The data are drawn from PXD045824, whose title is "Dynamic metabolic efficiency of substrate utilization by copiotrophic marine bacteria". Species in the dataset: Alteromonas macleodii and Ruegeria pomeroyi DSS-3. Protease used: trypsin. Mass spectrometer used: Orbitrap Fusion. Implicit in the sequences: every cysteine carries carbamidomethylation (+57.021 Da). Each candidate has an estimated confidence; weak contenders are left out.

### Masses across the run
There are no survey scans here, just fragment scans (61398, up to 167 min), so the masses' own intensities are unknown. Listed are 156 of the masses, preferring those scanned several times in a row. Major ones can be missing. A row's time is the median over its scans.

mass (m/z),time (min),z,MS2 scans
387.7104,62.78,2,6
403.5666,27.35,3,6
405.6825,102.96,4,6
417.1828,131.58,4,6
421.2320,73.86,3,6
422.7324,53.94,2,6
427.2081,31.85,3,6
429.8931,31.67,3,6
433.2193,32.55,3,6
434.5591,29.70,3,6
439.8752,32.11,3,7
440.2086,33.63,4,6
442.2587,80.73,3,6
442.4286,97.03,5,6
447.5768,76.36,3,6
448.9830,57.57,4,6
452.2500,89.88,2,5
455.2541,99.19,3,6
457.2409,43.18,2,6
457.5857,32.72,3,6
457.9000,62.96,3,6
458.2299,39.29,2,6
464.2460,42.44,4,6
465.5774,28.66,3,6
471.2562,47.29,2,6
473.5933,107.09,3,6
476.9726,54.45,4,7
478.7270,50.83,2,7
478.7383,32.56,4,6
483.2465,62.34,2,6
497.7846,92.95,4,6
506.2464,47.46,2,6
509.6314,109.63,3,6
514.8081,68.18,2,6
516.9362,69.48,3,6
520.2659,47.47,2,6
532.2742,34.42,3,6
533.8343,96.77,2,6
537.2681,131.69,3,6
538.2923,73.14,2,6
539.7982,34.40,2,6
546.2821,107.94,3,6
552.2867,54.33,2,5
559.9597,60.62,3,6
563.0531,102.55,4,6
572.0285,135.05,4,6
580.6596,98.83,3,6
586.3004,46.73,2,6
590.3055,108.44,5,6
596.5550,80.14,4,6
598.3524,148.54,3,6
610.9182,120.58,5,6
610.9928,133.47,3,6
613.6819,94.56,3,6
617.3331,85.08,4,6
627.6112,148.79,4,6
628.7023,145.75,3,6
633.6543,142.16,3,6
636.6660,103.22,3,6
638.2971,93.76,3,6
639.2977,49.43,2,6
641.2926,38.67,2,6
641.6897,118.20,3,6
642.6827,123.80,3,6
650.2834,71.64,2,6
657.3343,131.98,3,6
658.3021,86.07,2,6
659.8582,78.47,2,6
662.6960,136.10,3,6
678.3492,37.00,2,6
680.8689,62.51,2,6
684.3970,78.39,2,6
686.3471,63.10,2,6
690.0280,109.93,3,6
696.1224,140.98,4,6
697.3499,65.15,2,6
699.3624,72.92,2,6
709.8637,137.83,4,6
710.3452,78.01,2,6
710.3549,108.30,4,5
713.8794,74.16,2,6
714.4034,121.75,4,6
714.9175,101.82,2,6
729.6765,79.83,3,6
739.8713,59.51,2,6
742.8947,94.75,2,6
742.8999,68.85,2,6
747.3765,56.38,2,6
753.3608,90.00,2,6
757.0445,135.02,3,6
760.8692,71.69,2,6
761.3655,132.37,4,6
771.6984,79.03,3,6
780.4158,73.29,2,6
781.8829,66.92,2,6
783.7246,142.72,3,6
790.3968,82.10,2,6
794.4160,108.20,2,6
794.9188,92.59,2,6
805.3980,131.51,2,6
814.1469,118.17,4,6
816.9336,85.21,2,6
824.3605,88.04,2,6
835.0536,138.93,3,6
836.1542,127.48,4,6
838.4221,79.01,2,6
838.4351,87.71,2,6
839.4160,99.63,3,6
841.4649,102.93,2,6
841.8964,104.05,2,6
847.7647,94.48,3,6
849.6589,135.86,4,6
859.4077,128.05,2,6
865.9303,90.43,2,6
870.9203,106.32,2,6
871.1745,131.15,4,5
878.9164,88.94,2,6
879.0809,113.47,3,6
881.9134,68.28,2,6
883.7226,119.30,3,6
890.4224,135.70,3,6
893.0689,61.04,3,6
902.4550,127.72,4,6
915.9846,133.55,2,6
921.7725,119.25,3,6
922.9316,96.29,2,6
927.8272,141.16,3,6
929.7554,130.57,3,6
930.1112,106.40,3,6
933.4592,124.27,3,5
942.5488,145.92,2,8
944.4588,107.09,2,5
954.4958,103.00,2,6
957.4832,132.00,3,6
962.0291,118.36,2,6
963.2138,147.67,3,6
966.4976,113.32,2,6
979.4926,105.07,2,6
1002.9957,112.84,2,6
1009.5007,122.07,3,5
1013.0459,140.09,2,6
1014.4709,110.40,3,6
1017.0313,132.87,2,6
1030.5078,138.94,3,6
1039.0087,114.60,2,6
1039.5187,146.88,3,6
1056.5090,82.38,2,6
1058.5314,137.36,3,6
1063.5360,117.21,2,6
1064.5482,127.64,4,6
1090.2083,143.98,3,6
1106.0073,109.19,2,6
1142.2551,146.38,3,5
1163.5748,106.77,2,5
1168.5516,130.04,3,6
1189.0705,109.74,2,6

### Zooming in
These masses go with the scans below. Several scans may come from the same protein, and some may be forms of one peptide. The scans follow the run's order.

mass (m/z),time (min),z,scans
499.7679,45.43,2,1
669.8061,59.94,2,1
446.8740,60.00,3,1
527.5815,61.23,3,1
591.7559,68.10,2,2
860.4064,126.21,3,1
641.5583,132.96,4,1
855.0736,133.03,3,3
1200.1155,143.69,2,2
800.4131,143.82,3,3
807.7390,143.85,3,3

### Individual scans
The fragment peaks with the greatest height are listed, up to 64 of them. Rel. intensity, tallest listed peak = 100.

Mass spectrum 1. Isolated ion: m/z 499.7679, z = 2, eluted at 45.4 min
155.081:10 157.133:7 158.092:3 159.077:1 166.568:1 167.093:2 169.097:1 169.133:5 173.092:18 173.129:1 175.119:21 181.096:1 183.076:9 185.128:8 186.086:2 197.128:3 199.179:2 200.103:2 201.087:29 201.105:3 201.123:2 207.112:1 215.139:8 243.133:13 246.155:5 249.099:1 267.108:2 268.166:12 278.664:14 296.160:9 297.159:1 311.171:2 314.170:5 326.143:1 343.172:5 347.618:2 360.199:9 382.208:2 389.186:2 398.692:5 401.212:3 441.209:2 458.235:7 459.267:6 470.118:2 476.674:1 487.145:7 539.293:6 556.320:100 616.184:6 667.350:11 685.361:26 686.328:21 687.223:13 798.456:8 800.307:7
Putative peptide: EAIEPVNAR
Estimated confidence: 0.99
Competing matches: none
Assignments: 175.119 y1 | 246.155 y2 | 360.199 y3 | 459.267 y4 | 556.320 y5 | 278.664 y5^2 | 685.361 y6 | 201.087 b2 | 314.170 b3 | 158.092 y1-NH3 | 343.172 y3-NH3 | 539.293 y5-NH3 | 667.350 y6-H2O | 183.076 b2-H2O | 296.160 b3-H2O | 173.092 a2 | 157.133 internal AI-CO | 169.133 internal PV-CO | 185.128 internal AI | 186.086 internal NA | 197.128 internal PV | 215.139 internal IE-CO | 243.133 internal IE | 311.171 internal PVN | 382.208 internal PVNA

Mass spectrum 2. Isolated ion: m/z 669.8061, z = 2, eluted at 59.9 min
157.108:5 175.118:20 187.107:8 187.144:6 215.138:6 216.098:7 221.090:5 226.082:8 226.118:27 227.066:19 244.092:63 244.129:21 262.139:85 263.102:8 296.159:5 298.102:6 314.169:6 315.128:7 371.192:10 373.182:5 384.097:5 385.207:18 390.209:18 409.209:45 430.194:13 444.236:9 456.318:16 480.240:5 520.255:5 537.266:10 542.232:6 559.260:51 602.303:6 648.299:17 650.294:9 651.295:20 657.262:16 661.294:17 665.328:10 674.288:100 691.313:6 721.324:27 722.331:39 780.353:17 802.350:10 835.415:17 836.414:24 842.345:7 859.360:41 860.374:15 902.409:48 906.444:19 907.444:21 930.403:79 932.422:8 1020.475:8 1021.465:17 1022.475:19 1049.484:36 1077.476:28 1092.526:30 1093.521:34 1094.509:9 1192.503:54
Putative peptide: RTWDDQGAFDK
Estimated confidence: 0.99
Competing matches: none
Assignments: 262.139 y2 | 409.209 y3 | 480.240 y4 | 537.266 y5 | 665.328 y6 | 780.353 y7 | 444.236 b3 | 559.260 b4 | 674.288 b5 | 802.350 b6 | 859.360 b7 | 430.194 b7^2 | 930.403 b8 | 1077.476 b9 | 1192.503 b10 | 244.129 y2-H2O | 648.299 y6-NH3 | 542.232 b4-NH3 | 657.262 b5-NH3 | 842.345 b7-NH3 | 902.409 a8 | 1049.484 a9 | 661.294 precursor-NH3^2 | 216.098 internal DQ-CO | 244.092 internal DQ | 263.102 internal FD

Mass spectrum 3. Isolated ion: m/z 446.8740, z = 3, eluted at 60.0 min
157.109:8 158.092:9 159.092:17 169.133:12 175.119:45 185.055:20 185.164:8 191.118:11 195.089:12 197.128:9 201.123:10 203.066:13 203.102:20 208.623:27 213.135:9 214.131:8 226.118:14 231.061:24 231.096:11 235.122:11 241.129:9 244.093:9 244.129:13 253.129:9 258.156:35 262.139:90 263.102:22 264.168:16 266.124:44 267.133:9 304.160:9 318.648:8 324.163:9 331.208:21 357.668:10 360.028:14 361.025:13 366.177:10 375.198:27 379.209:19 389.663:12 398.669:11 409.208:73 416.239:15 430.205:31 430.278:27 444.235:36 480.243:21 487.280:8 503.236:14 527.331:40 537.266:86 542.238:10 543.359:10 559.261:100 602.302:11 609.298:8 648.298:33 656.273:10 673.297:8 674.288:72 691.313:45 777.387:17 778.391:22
Same neutral mass as scan 2, at another charge and at about the same time. Shared peaks include scan 2's b3, b4, b5, y2, y3, y4 and y5.
Putative peptide: RTWDDQGAFDK
Estimated confidence: 0.99
Competing matches: none
Assignments: 262.139 y2 | 409.208 y3 | 480.243 y4 | 537.266 y5 | 258.156 b2 | 444.235 b3 | 559.261 b4 | 674.288 b5 | 244.129 y2-H2O | 648.298 y6-NH3 | 324.163 y6-H2O^2 | 241.129 b2-NH3 | 542.238 b4-NH3 | 656.273 b5-H2O | 416.239 a3 | 203.066 internal DD-CO | 231.061 internal DD | 244.093 internal DQ | 263.102 internal FD | 159.092 immonium W

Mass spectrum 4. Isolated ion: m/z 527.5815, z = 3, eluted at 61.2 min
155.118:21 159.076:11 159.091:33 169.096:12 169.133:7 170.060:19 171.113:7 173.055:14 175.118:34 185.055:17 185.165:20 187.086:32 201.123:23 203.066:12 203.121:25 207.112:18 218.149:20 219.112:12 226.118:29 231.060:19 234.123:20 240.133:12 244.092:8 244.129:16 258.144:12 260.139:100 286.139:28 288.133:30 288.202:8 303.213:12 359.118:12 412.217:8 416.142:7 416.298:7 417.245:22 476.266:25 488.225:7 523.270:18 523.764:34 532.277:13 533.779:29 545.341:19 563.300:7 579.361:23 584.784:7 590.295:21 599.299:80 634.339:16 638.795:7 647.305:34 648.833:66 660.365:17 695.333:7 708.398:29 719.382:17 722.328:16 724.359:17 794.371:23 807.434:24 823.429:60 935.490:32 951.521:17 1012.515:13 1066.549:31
Putative peptide: TWDDQGAFDKQAAK
Estimated confidence: 0.99
Competing matches: none
Assignments: 218.149 y2 | 417.245 y4 | 545.341 y5 | 660.365 y6 | 807.434 y7 | 935.490 y9 | 532.277 y10^2 | 647.305 y12^2 | 288.133 b2 | 201.123 y2-NH3 | 523.270 y10-H2O^2 | 523.764 y10-NH3^2 | 638.795 y12-NH3^2 | 260.139 a2 | 359.118 internal DDQ | 416.142 internal DDQG | 159.091 immonium W

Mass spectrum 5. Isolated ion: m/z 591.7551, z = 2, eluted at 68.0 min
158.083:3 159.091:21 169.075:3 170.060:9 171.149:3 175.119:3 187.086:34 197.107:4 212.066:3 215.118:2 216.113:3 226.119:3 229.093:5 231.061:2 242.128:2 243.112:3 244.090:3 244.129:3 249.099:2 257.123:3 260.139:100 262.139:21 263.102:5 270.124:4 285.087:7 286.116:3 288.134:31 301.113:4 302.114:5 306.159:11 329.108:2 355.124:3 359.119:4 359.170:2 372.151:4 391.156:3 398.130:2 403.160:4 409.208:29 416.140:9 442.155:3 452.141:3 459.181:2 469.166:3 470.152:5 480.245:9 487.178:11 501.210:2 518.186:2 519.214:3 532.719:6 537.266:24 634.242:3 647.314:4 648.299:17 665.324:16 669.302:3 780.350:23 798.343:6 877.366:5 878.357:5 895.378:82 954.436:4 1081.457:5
Against scan 2, this peptide measures about 156.10 Da lighter. Shared peaks include scan 2's y2, y3, y4, y5, y6 and y7. Moved by the same mass: that scan's b3 to 288.134 (b2 here), b4 to 403.160 (b3 here), b5 to 518.186 (b4 here).
Putative peptide: TWDDQGAFDK
Estimated confidence: 0.99
Competing matches: none
Assignments: 262.139 y2 | 409.208 y3 | 480.245 y4 | 537.266 y5 | 665.324 y6 | 780.350 y7 | 895.378 y8 | 1081.457 y9 | 288.134 b2 | 403.160 b3 | 518.186 b4 | 244.129 y2-H2O | 647.314 y6-H2O | 648.299 y6-NH3 | 877.366 y8-H2O | 878.357 y8-NH3 | 532.719 y9-NH3^2 | 270.124 b2-H2O | 260.139 a2 | 231.061 internal DD | 257.123 internal QGA | 263.102 internal FD | 301.113 internal DQG | 302.114 internal WD | 359.119 internal DDQ | 372.151 internal DQGA | 416.140 internal DDQG | 159.091 immonium W

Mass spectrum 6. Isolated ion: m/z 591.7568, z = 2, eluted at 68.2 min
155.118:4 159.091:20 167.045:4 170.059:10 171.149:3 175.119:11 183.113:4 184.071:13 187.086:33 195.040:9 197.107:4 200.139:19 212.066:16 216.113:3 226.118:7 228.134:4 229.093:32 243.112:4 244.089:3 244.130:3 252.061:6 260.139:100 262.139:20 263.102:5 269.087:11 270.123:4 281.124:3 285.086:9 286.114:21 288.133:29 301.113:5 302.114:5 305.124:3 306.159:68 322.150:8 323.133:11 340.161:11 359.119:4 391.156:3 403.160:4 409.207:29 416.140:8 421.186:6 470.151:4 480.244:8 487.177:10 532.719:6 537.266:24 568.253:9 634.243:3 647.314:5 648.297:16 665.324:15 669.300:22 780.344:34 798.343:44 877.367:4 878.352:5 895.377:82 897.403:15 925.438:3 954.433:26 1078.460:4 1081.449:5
Same precursor as scan 5 and at about the same time. The peaks in common include scan 5's y2, y3, y4, y5, y6, y7, y8 and y9.
Putative peptide: TWDDQGAFDK
Estimated confidence: 0.99
Competing matches: none
Assignments: 262.139 y2 | 409.207 y3 | 480.244 y4 | 537.266 y5 | 665.324 y6 | 780.344 y7 | 895.377 y8 | 1081.449 y9 | 288.133 b2 | 403.160 b3 | 244.130 y2-H2O | 647.314 y6-H2O | 648.297 y6-NH3 | 877.367 y8-H2O | 878.352 y8-NH3 | 532.719 y9-NH3^2 | 270.123 b2-H2O | 260.139 a2 | 263.102 internal FD | 301.113 internal DQG | 302.114 internal WD | 359.119 internal DDQ | 416.140 internal DDQG | 159.091 immonium W

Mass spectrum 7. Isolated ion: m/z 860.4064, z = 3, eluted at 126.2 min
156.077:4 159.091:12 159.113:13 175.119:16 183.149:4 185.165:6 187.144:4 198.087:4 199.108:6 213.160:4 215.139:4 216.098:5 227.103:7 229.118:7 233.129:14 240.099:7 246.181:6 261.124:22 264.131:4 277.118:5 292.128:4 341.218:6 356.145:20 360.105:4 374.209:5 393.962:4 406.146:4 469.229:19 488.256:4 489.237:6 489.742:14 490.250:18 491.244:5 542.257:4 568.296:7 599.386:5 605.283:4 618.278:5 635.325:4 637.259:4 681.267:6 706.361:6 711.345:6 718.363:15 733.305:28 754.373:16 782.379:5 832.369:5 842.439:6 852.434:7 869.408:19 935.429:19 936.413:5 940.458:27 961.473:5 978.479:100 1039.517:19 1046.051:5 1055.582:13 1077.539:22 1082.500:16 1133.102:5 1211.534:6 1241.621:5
Putative peptide: LVQM[Oxidation]FADNFEQYVPYIDEDVK
Estimated confidence: 0.99
Competing matches: none
Assignments: 246.181 y2 | 490.250 y4 | 605.283 y5 | 718.363 y6 | 978.479 y8 | 489.742 y8^2 | 1077.539 y9 | 213.160 b2 | 341.218 b3 | 488.256 b4 | 635.325 b5 | 706.361 b6 | 935.429 b8 | 1082.500 b9 | 1211.534 b10 | 185.165 a2 | 360.105 internal DED | 374.209 internal PYI | 489.237 internal PYID | 618.278 internal PYIDE | 733.305 internal PYIDED

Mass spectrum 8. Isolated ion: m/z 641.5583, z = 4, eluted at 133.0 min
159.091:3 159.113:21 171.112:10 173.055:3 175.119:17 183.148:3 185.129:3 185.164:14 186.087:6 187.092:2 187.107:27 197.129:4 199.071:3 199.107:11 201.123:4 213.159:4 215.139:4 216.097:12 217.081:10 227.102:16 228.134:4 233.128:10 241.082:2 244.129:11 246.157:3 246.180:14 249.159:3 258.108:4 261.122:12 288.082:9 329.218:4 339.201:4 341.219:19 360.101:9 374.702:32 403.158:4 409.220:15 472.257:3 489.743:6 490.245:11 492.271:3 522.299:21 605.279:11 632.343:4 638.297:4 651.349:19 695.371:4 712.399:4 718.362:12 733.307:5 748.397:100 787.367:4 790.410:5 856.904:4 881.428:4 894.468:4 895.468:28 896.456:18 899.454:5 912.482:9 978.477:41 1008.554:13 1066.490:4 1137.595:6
Against scan 7, the neutral mass is about 15.99 Da lighter. Shared peaks include scan 7's b2, b3, y2, y4, y5, y6, y8 and y8^2. Shifted by that mass: that scan's b4 to 472.257, b9 to 1066.490.
Putative peptide: LVQMFADNFEQYVPYIDEDVK
Estimated confidence: 0.99
Competing matches: none
Assignments: 246.180 y2 | 490.245 y4 | 605.279 y5 | 718.362 y6 | 881.428 y7 | 978.477 y8 | 489.743 y8^2 | 213.159 b2 | 341.219 b3 | 472.257 b4 | 1066.490 b9 | 787.367 b7-H2O | 185.164 a2 | 360.101 internal DED | 733.307 internal PYIDED

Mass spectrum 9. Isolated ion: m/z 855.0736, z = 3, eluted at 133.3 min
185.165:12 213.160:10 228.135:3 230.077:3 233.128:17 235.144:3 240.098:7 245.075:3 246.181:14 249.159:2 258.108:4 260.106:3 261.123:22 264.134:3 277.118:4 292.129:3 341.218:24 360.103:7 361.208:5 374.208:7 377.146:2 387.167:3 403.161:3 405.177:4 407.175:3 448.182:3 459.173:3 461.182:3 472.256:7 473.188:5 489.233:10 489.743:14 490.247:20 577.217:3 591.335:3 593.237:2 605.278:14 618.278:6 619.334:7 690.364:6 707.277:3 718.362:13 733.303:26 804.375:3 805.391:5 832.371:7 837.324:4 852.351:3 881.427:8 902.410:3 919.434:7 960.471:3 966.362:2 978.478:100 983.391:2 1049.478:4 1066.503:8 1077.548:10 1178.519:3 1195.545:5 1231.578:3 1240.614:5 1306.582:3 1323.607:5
Same neutral mass as scan 8, in a different charge state and at about the same time. The peaks in common include scan 8's b9, y2, y4, y5, y6, y7, y8 and y8^2.
Putative peptide: LVQMFADNFEQYVPYIDEDVK
Estimated confidence: 0.99
Competing matches: none
Assignments: 246.181 y2 | 361.208 y3 | 490.247 y4 | 605.278 y5 | 718.362 y6 | 881.427 y7 | 978.478 y8 | 489.743 y8^2 | 1077.548 y9 | 1240.614 y10 | 213.160 b2 | 341.218 b3 | 472.256 b4 | 690.364 b6 | 805.391 b7 | 919.434 b8 | 1066.503 b9 | 1195.545 b10 | 1323.607 b11 | 960.471 y8-H2O | 902.410 b8-NH3 | 1049.478 b9-NH3 | 1178.519 b10-NH3 | 1306.582 b11-NH3 | 185.165 a2 | 228.135 internal VQ | 230.077 internal DN | 233.128 internal PY-CO | 240.098 internal EQ-H2O | 245.075 internal DE | 258.108 internal EQ | 260.106 internal QM | 261.123 internal PY | 264.134 internal QY-CO | 277.118 internal FE | 292.129 internal QY | 360.103 internal DED | 374.208 internal PYI | 377.146 internal DNF | 387.167 internal FEQ-H2O | 405.177 internal FEQ | 407.175 internal QMF | 448.182 internal FADN | 459.173 internal DEDV | 473.188 internal IDED | 489.233 internal PYID | 618.278 internal PYIDE | 733.303 internal PYIDED

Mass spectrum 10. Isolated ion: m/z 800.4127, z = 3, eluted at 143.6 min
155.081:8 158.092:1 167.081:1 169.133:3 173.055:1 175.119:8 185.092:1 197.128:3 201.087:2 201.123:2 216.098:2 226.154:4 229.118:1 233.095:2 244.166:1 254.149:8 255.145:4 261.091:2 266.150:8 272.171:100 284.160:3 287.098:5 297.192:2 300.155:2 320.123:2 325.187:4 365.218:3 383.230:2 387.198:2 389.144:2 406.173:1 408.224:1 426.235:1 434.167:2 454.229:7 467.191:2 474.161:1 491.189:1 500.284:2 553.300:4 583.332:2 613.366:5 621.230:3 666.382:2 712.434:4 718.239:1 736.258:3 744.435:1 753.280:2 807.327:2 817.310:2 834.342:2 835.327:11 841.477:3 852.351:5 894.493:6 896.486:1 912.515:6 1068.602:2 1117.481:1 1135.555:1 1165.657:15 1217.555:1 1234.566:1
Putative peptide: DGNFGFDVPVSVPGVAEVLLDPR
Estimated confidence: 0.99
Competing matches: none
Assignments: 175.119 y1 | 272.171 y2 | 387.198 y3 | 500.284 y4 | 613.366 y5 | 712.434 y6 | 841.477 y7 | 912.515 y8 | 1068.602 y10 | 1165.657 y11 | 583.332 y11^2 | 173.055 b2 | 287.098 b3 | 434.167 b4 | 491.189 b5 | 753.280 b7 | 852.351 b8 | 1234.566 b12 | 158.092 y1-NH3 | 255.145 y2-NH3 | 474.161 b5-NH3 | 621.230 b6-NH3 | 736.258 b7-NH3 | 834.342 b8-H2O | 835.327 b8-NH3 | 1217.555 b12-NH3 | 406.173 a4 | 155.081 internal PG | 169.133 internal VP-CO | 197.128 internal VP | 201.087 internal AE | 201.123 internal EV-CO | 229.118 internal EV | 254.149 internal VPG | 266.150 internal PVS-H2O | 284.160 internal PVS | 300.155 internal VAE | 320.123 internal GFD | 325.187 internal PGVA | 383.230 internal VPVS | 454.229 internal PGVAE | 467.191 internal FGFD | 553.300 internal PGVAEV

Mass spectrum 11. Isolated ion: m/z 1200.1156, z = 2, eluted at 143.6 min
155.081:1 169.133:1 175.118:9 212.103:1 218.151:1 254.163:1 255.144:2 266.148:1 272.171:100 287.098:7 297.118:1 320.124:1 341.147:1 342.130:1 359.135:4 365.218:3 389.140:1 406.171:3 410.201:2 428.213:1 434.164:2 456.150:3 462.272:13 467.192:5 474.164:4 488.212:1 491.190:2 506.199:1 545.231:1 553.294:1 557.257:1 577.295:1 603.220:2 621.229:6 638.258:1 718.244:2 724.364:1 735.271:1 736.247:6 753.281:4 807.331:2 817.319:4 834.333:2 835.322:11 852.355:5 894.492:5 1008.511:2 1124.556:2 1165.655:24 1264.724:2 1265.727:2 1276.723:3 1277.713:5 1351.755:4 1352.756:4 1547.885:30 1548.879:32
Same neutral mass as scan 10, at another charge and at about the same time. Recurring here: that scan's b3, b4, b5, b7, b8, y1, y2 and y11.
Putative peptide: DGNFGFDVPVSVPGVAEVLLDPR
Estimated confidence: 0.99
Competing matches: none
Assignments: 175.118 y1 | 272.171 y2 | 1165.655 y11 | 1264.724 y12 | 1351.755 y13 | 1547.885 y15 | 287.098 b3 | 434.164 b4 | 491.190 b5 | 638.258 b6 | 753.281 b7 | 852.355 b8 | 254.163 y2-H2O | 255.144 y2-NH3 | 894.492 y8-H2O | 474.164 b5-NH3 | 621.229 b6-NH3 | 735.271 b7-H2O | 736.247 b7-NH3 | 834.333 b8-H2O | 835.322 b8-NH3 | 406.171 a4 | 155.081 internal PG | 320.124 internal GFD | 467.192 internal FGFD | 553.294 internal PGVAEV | 1265.727 y12 M+1 | 1352.756 y13 M+1 | 1548.879 y15 M+1

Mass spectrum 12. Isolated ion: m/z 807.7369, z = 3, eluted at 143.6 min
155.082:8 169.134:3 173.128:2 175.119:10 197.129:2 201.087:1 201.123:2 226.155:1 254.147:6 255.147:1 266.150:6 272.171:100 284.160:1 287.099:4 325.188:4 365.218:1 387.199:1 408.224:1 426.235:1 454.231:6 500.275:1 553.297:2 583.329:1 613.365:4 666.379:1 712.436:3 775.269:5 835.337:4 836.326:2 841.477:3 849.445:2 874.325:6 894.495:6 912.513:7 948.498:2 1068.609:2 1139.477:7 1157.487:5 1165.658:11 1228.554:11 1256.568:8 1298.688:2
Compared with scan 11, the neutral mass is about 21.97 Da heavier. The peaks in common include that scan's b3, y1, y2 and y11. Shifted by that mass: that scan's b7 to 775.269, b8 to 874.325.
Putative peptide: DGNFGFDVPVSVPGVAEVLLDPR plus a sodium ion in place of a proton (+21.982 Da), site not determined
Estimated confidence: 0.90
Competing matches: none
Assignments: 175.119 y1 | 272.171 y2 | 387.199 y3 | 500.275 y4 | 613.365 y5 | 712.436 y6 | 841.477 y7 | 912.513 y8 | 1068.609 y10 | 1165.658 y11 | 583.329 y11^2 | 287.099 b3 | 775.269 b7 | 874.325 b8 | 1157.487 b11 | 1256.568 b12 | 255.147 y2-NH3 | 894.495 y8-H2O | 1139.477 b11-H2O | 1228.554 a12 | 155.082 internal PG | 169.134 internal VP-CO | 197.129 internal VP | 201.087 internal AE | 266.150 internal PVS-H2O | 284.160 internal PVS | 325.188 internal PGVA | 454.231 internal PGVAE | 553.297 internal PGVAEV

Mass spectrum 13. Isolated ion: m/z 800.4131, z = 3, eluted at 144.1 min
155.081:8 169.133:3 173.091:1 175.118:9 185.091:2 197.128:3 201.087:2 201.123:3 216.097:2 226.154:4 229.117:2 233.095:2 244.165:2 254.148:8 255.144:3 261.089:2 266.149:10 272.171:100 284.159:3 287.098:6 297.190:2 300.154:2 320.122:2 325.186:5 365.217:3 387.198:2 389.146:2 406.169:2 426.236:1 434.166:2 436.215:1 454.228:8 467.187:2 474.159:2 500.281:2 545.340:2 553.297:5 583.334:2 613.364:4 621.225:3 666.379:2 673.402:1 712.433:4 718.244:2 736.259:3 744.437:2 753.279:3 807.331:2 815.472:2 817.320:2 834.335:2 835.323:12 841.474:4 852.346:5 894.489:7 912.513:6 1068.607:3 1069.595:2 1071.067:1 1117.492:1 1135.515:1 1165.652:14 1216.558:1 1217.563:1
Same neutral mass as scan 11, in a different charge state. The peaks in common include scan 11's b3, b4, b7, b8, y1, y2 and y11.
Putative peptide: DGNFGFDVPVSVPGVAEVLLDPR
Estimated confidence: 0.99
Competing matches: none
Assignments: 175.118 y1 | 272.171 y2 | 387.198 y3 | 500.281 y4 | 613.364 y5 | 712.433 y6 | 841.474 y7 | 912.513 y8 | 1068.607 y10 | 1165.652 y11 | 583.334 y11^2 | 287.098 b3 | 434.166 b4 | 753.279 b7 | 852.346 b8 | 255.144 y2-NH3 | 474.159 b5-NH3 | 621.225 b6-NH3 | 736.259 b7-NH3 | 834.335 b8-H2O | 835.323 b8-NH3 | 1117.492 b11-H2O | 1216.558 b12-H2O | 406.169 a4 | 155.081 internal PG | 169.133 internal VP-CO | 173.091 internal AE-CO | 197.128 internal VP | 201.087 internal AE | 201.123 internal EV-CO | 229.117 internal EV | 254.148 internal VPG | 266.149 internal PVS-H2O | 284.159 internal PVS | 300.154 internal VAE | 320.122 internal GFD | 325.186 internal PGVA | 454.228 internal PGVAE | 467.187 internal FGFD | 553.297 internal PGVAEV | 1217.563 b12-H2O M+1

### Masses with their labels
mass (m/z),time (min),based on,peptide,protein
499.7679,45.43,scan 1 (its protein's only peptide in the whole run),EAIEPVNAR,GST N-terminal domain-containing protein (Q5LNI2) (rests on one peptide)
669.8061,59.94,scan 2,RTWDDQGAFDK,pckA
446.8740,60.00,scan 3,RTWDDQGAFDK,pckA
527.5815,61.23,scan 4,TWDDQGAFDKQAAK,pckA
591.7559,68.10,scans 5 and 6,TWDDQGAFDK,pckA
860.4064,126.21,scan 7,LVQM[Oxidation]FADNFEQYVPYIDEDVK,pckA
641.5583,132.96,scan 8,LVQMFADNFEQYVPYIDEDVK,pckA
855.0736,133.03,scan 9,LVQMFADNFEQYVPYIDEDVK,pckA
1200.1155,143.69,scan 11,DGNFGFDVPVSVPGVAEVLLDPR,pckA
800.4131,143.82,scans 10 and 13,DGNFGFDVPVSVPGVAEVLLDPR,pckA
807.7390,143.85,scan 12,"DGNFGFDVPVSVPGVAEVLLDPR plus a sodium ion in place of a proton (+21.982 Da), site not determined",pckA

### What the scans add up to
- Scans 2, 3, 4, 5, 6, 7, 8, 9, 10, 11, 12 and 13: 5 peptides of Phosphoenolpyruvate carboxykinase (ATP) (pckA, Q5LVJ2). These scans cover residues 469-527 of its 532 residues.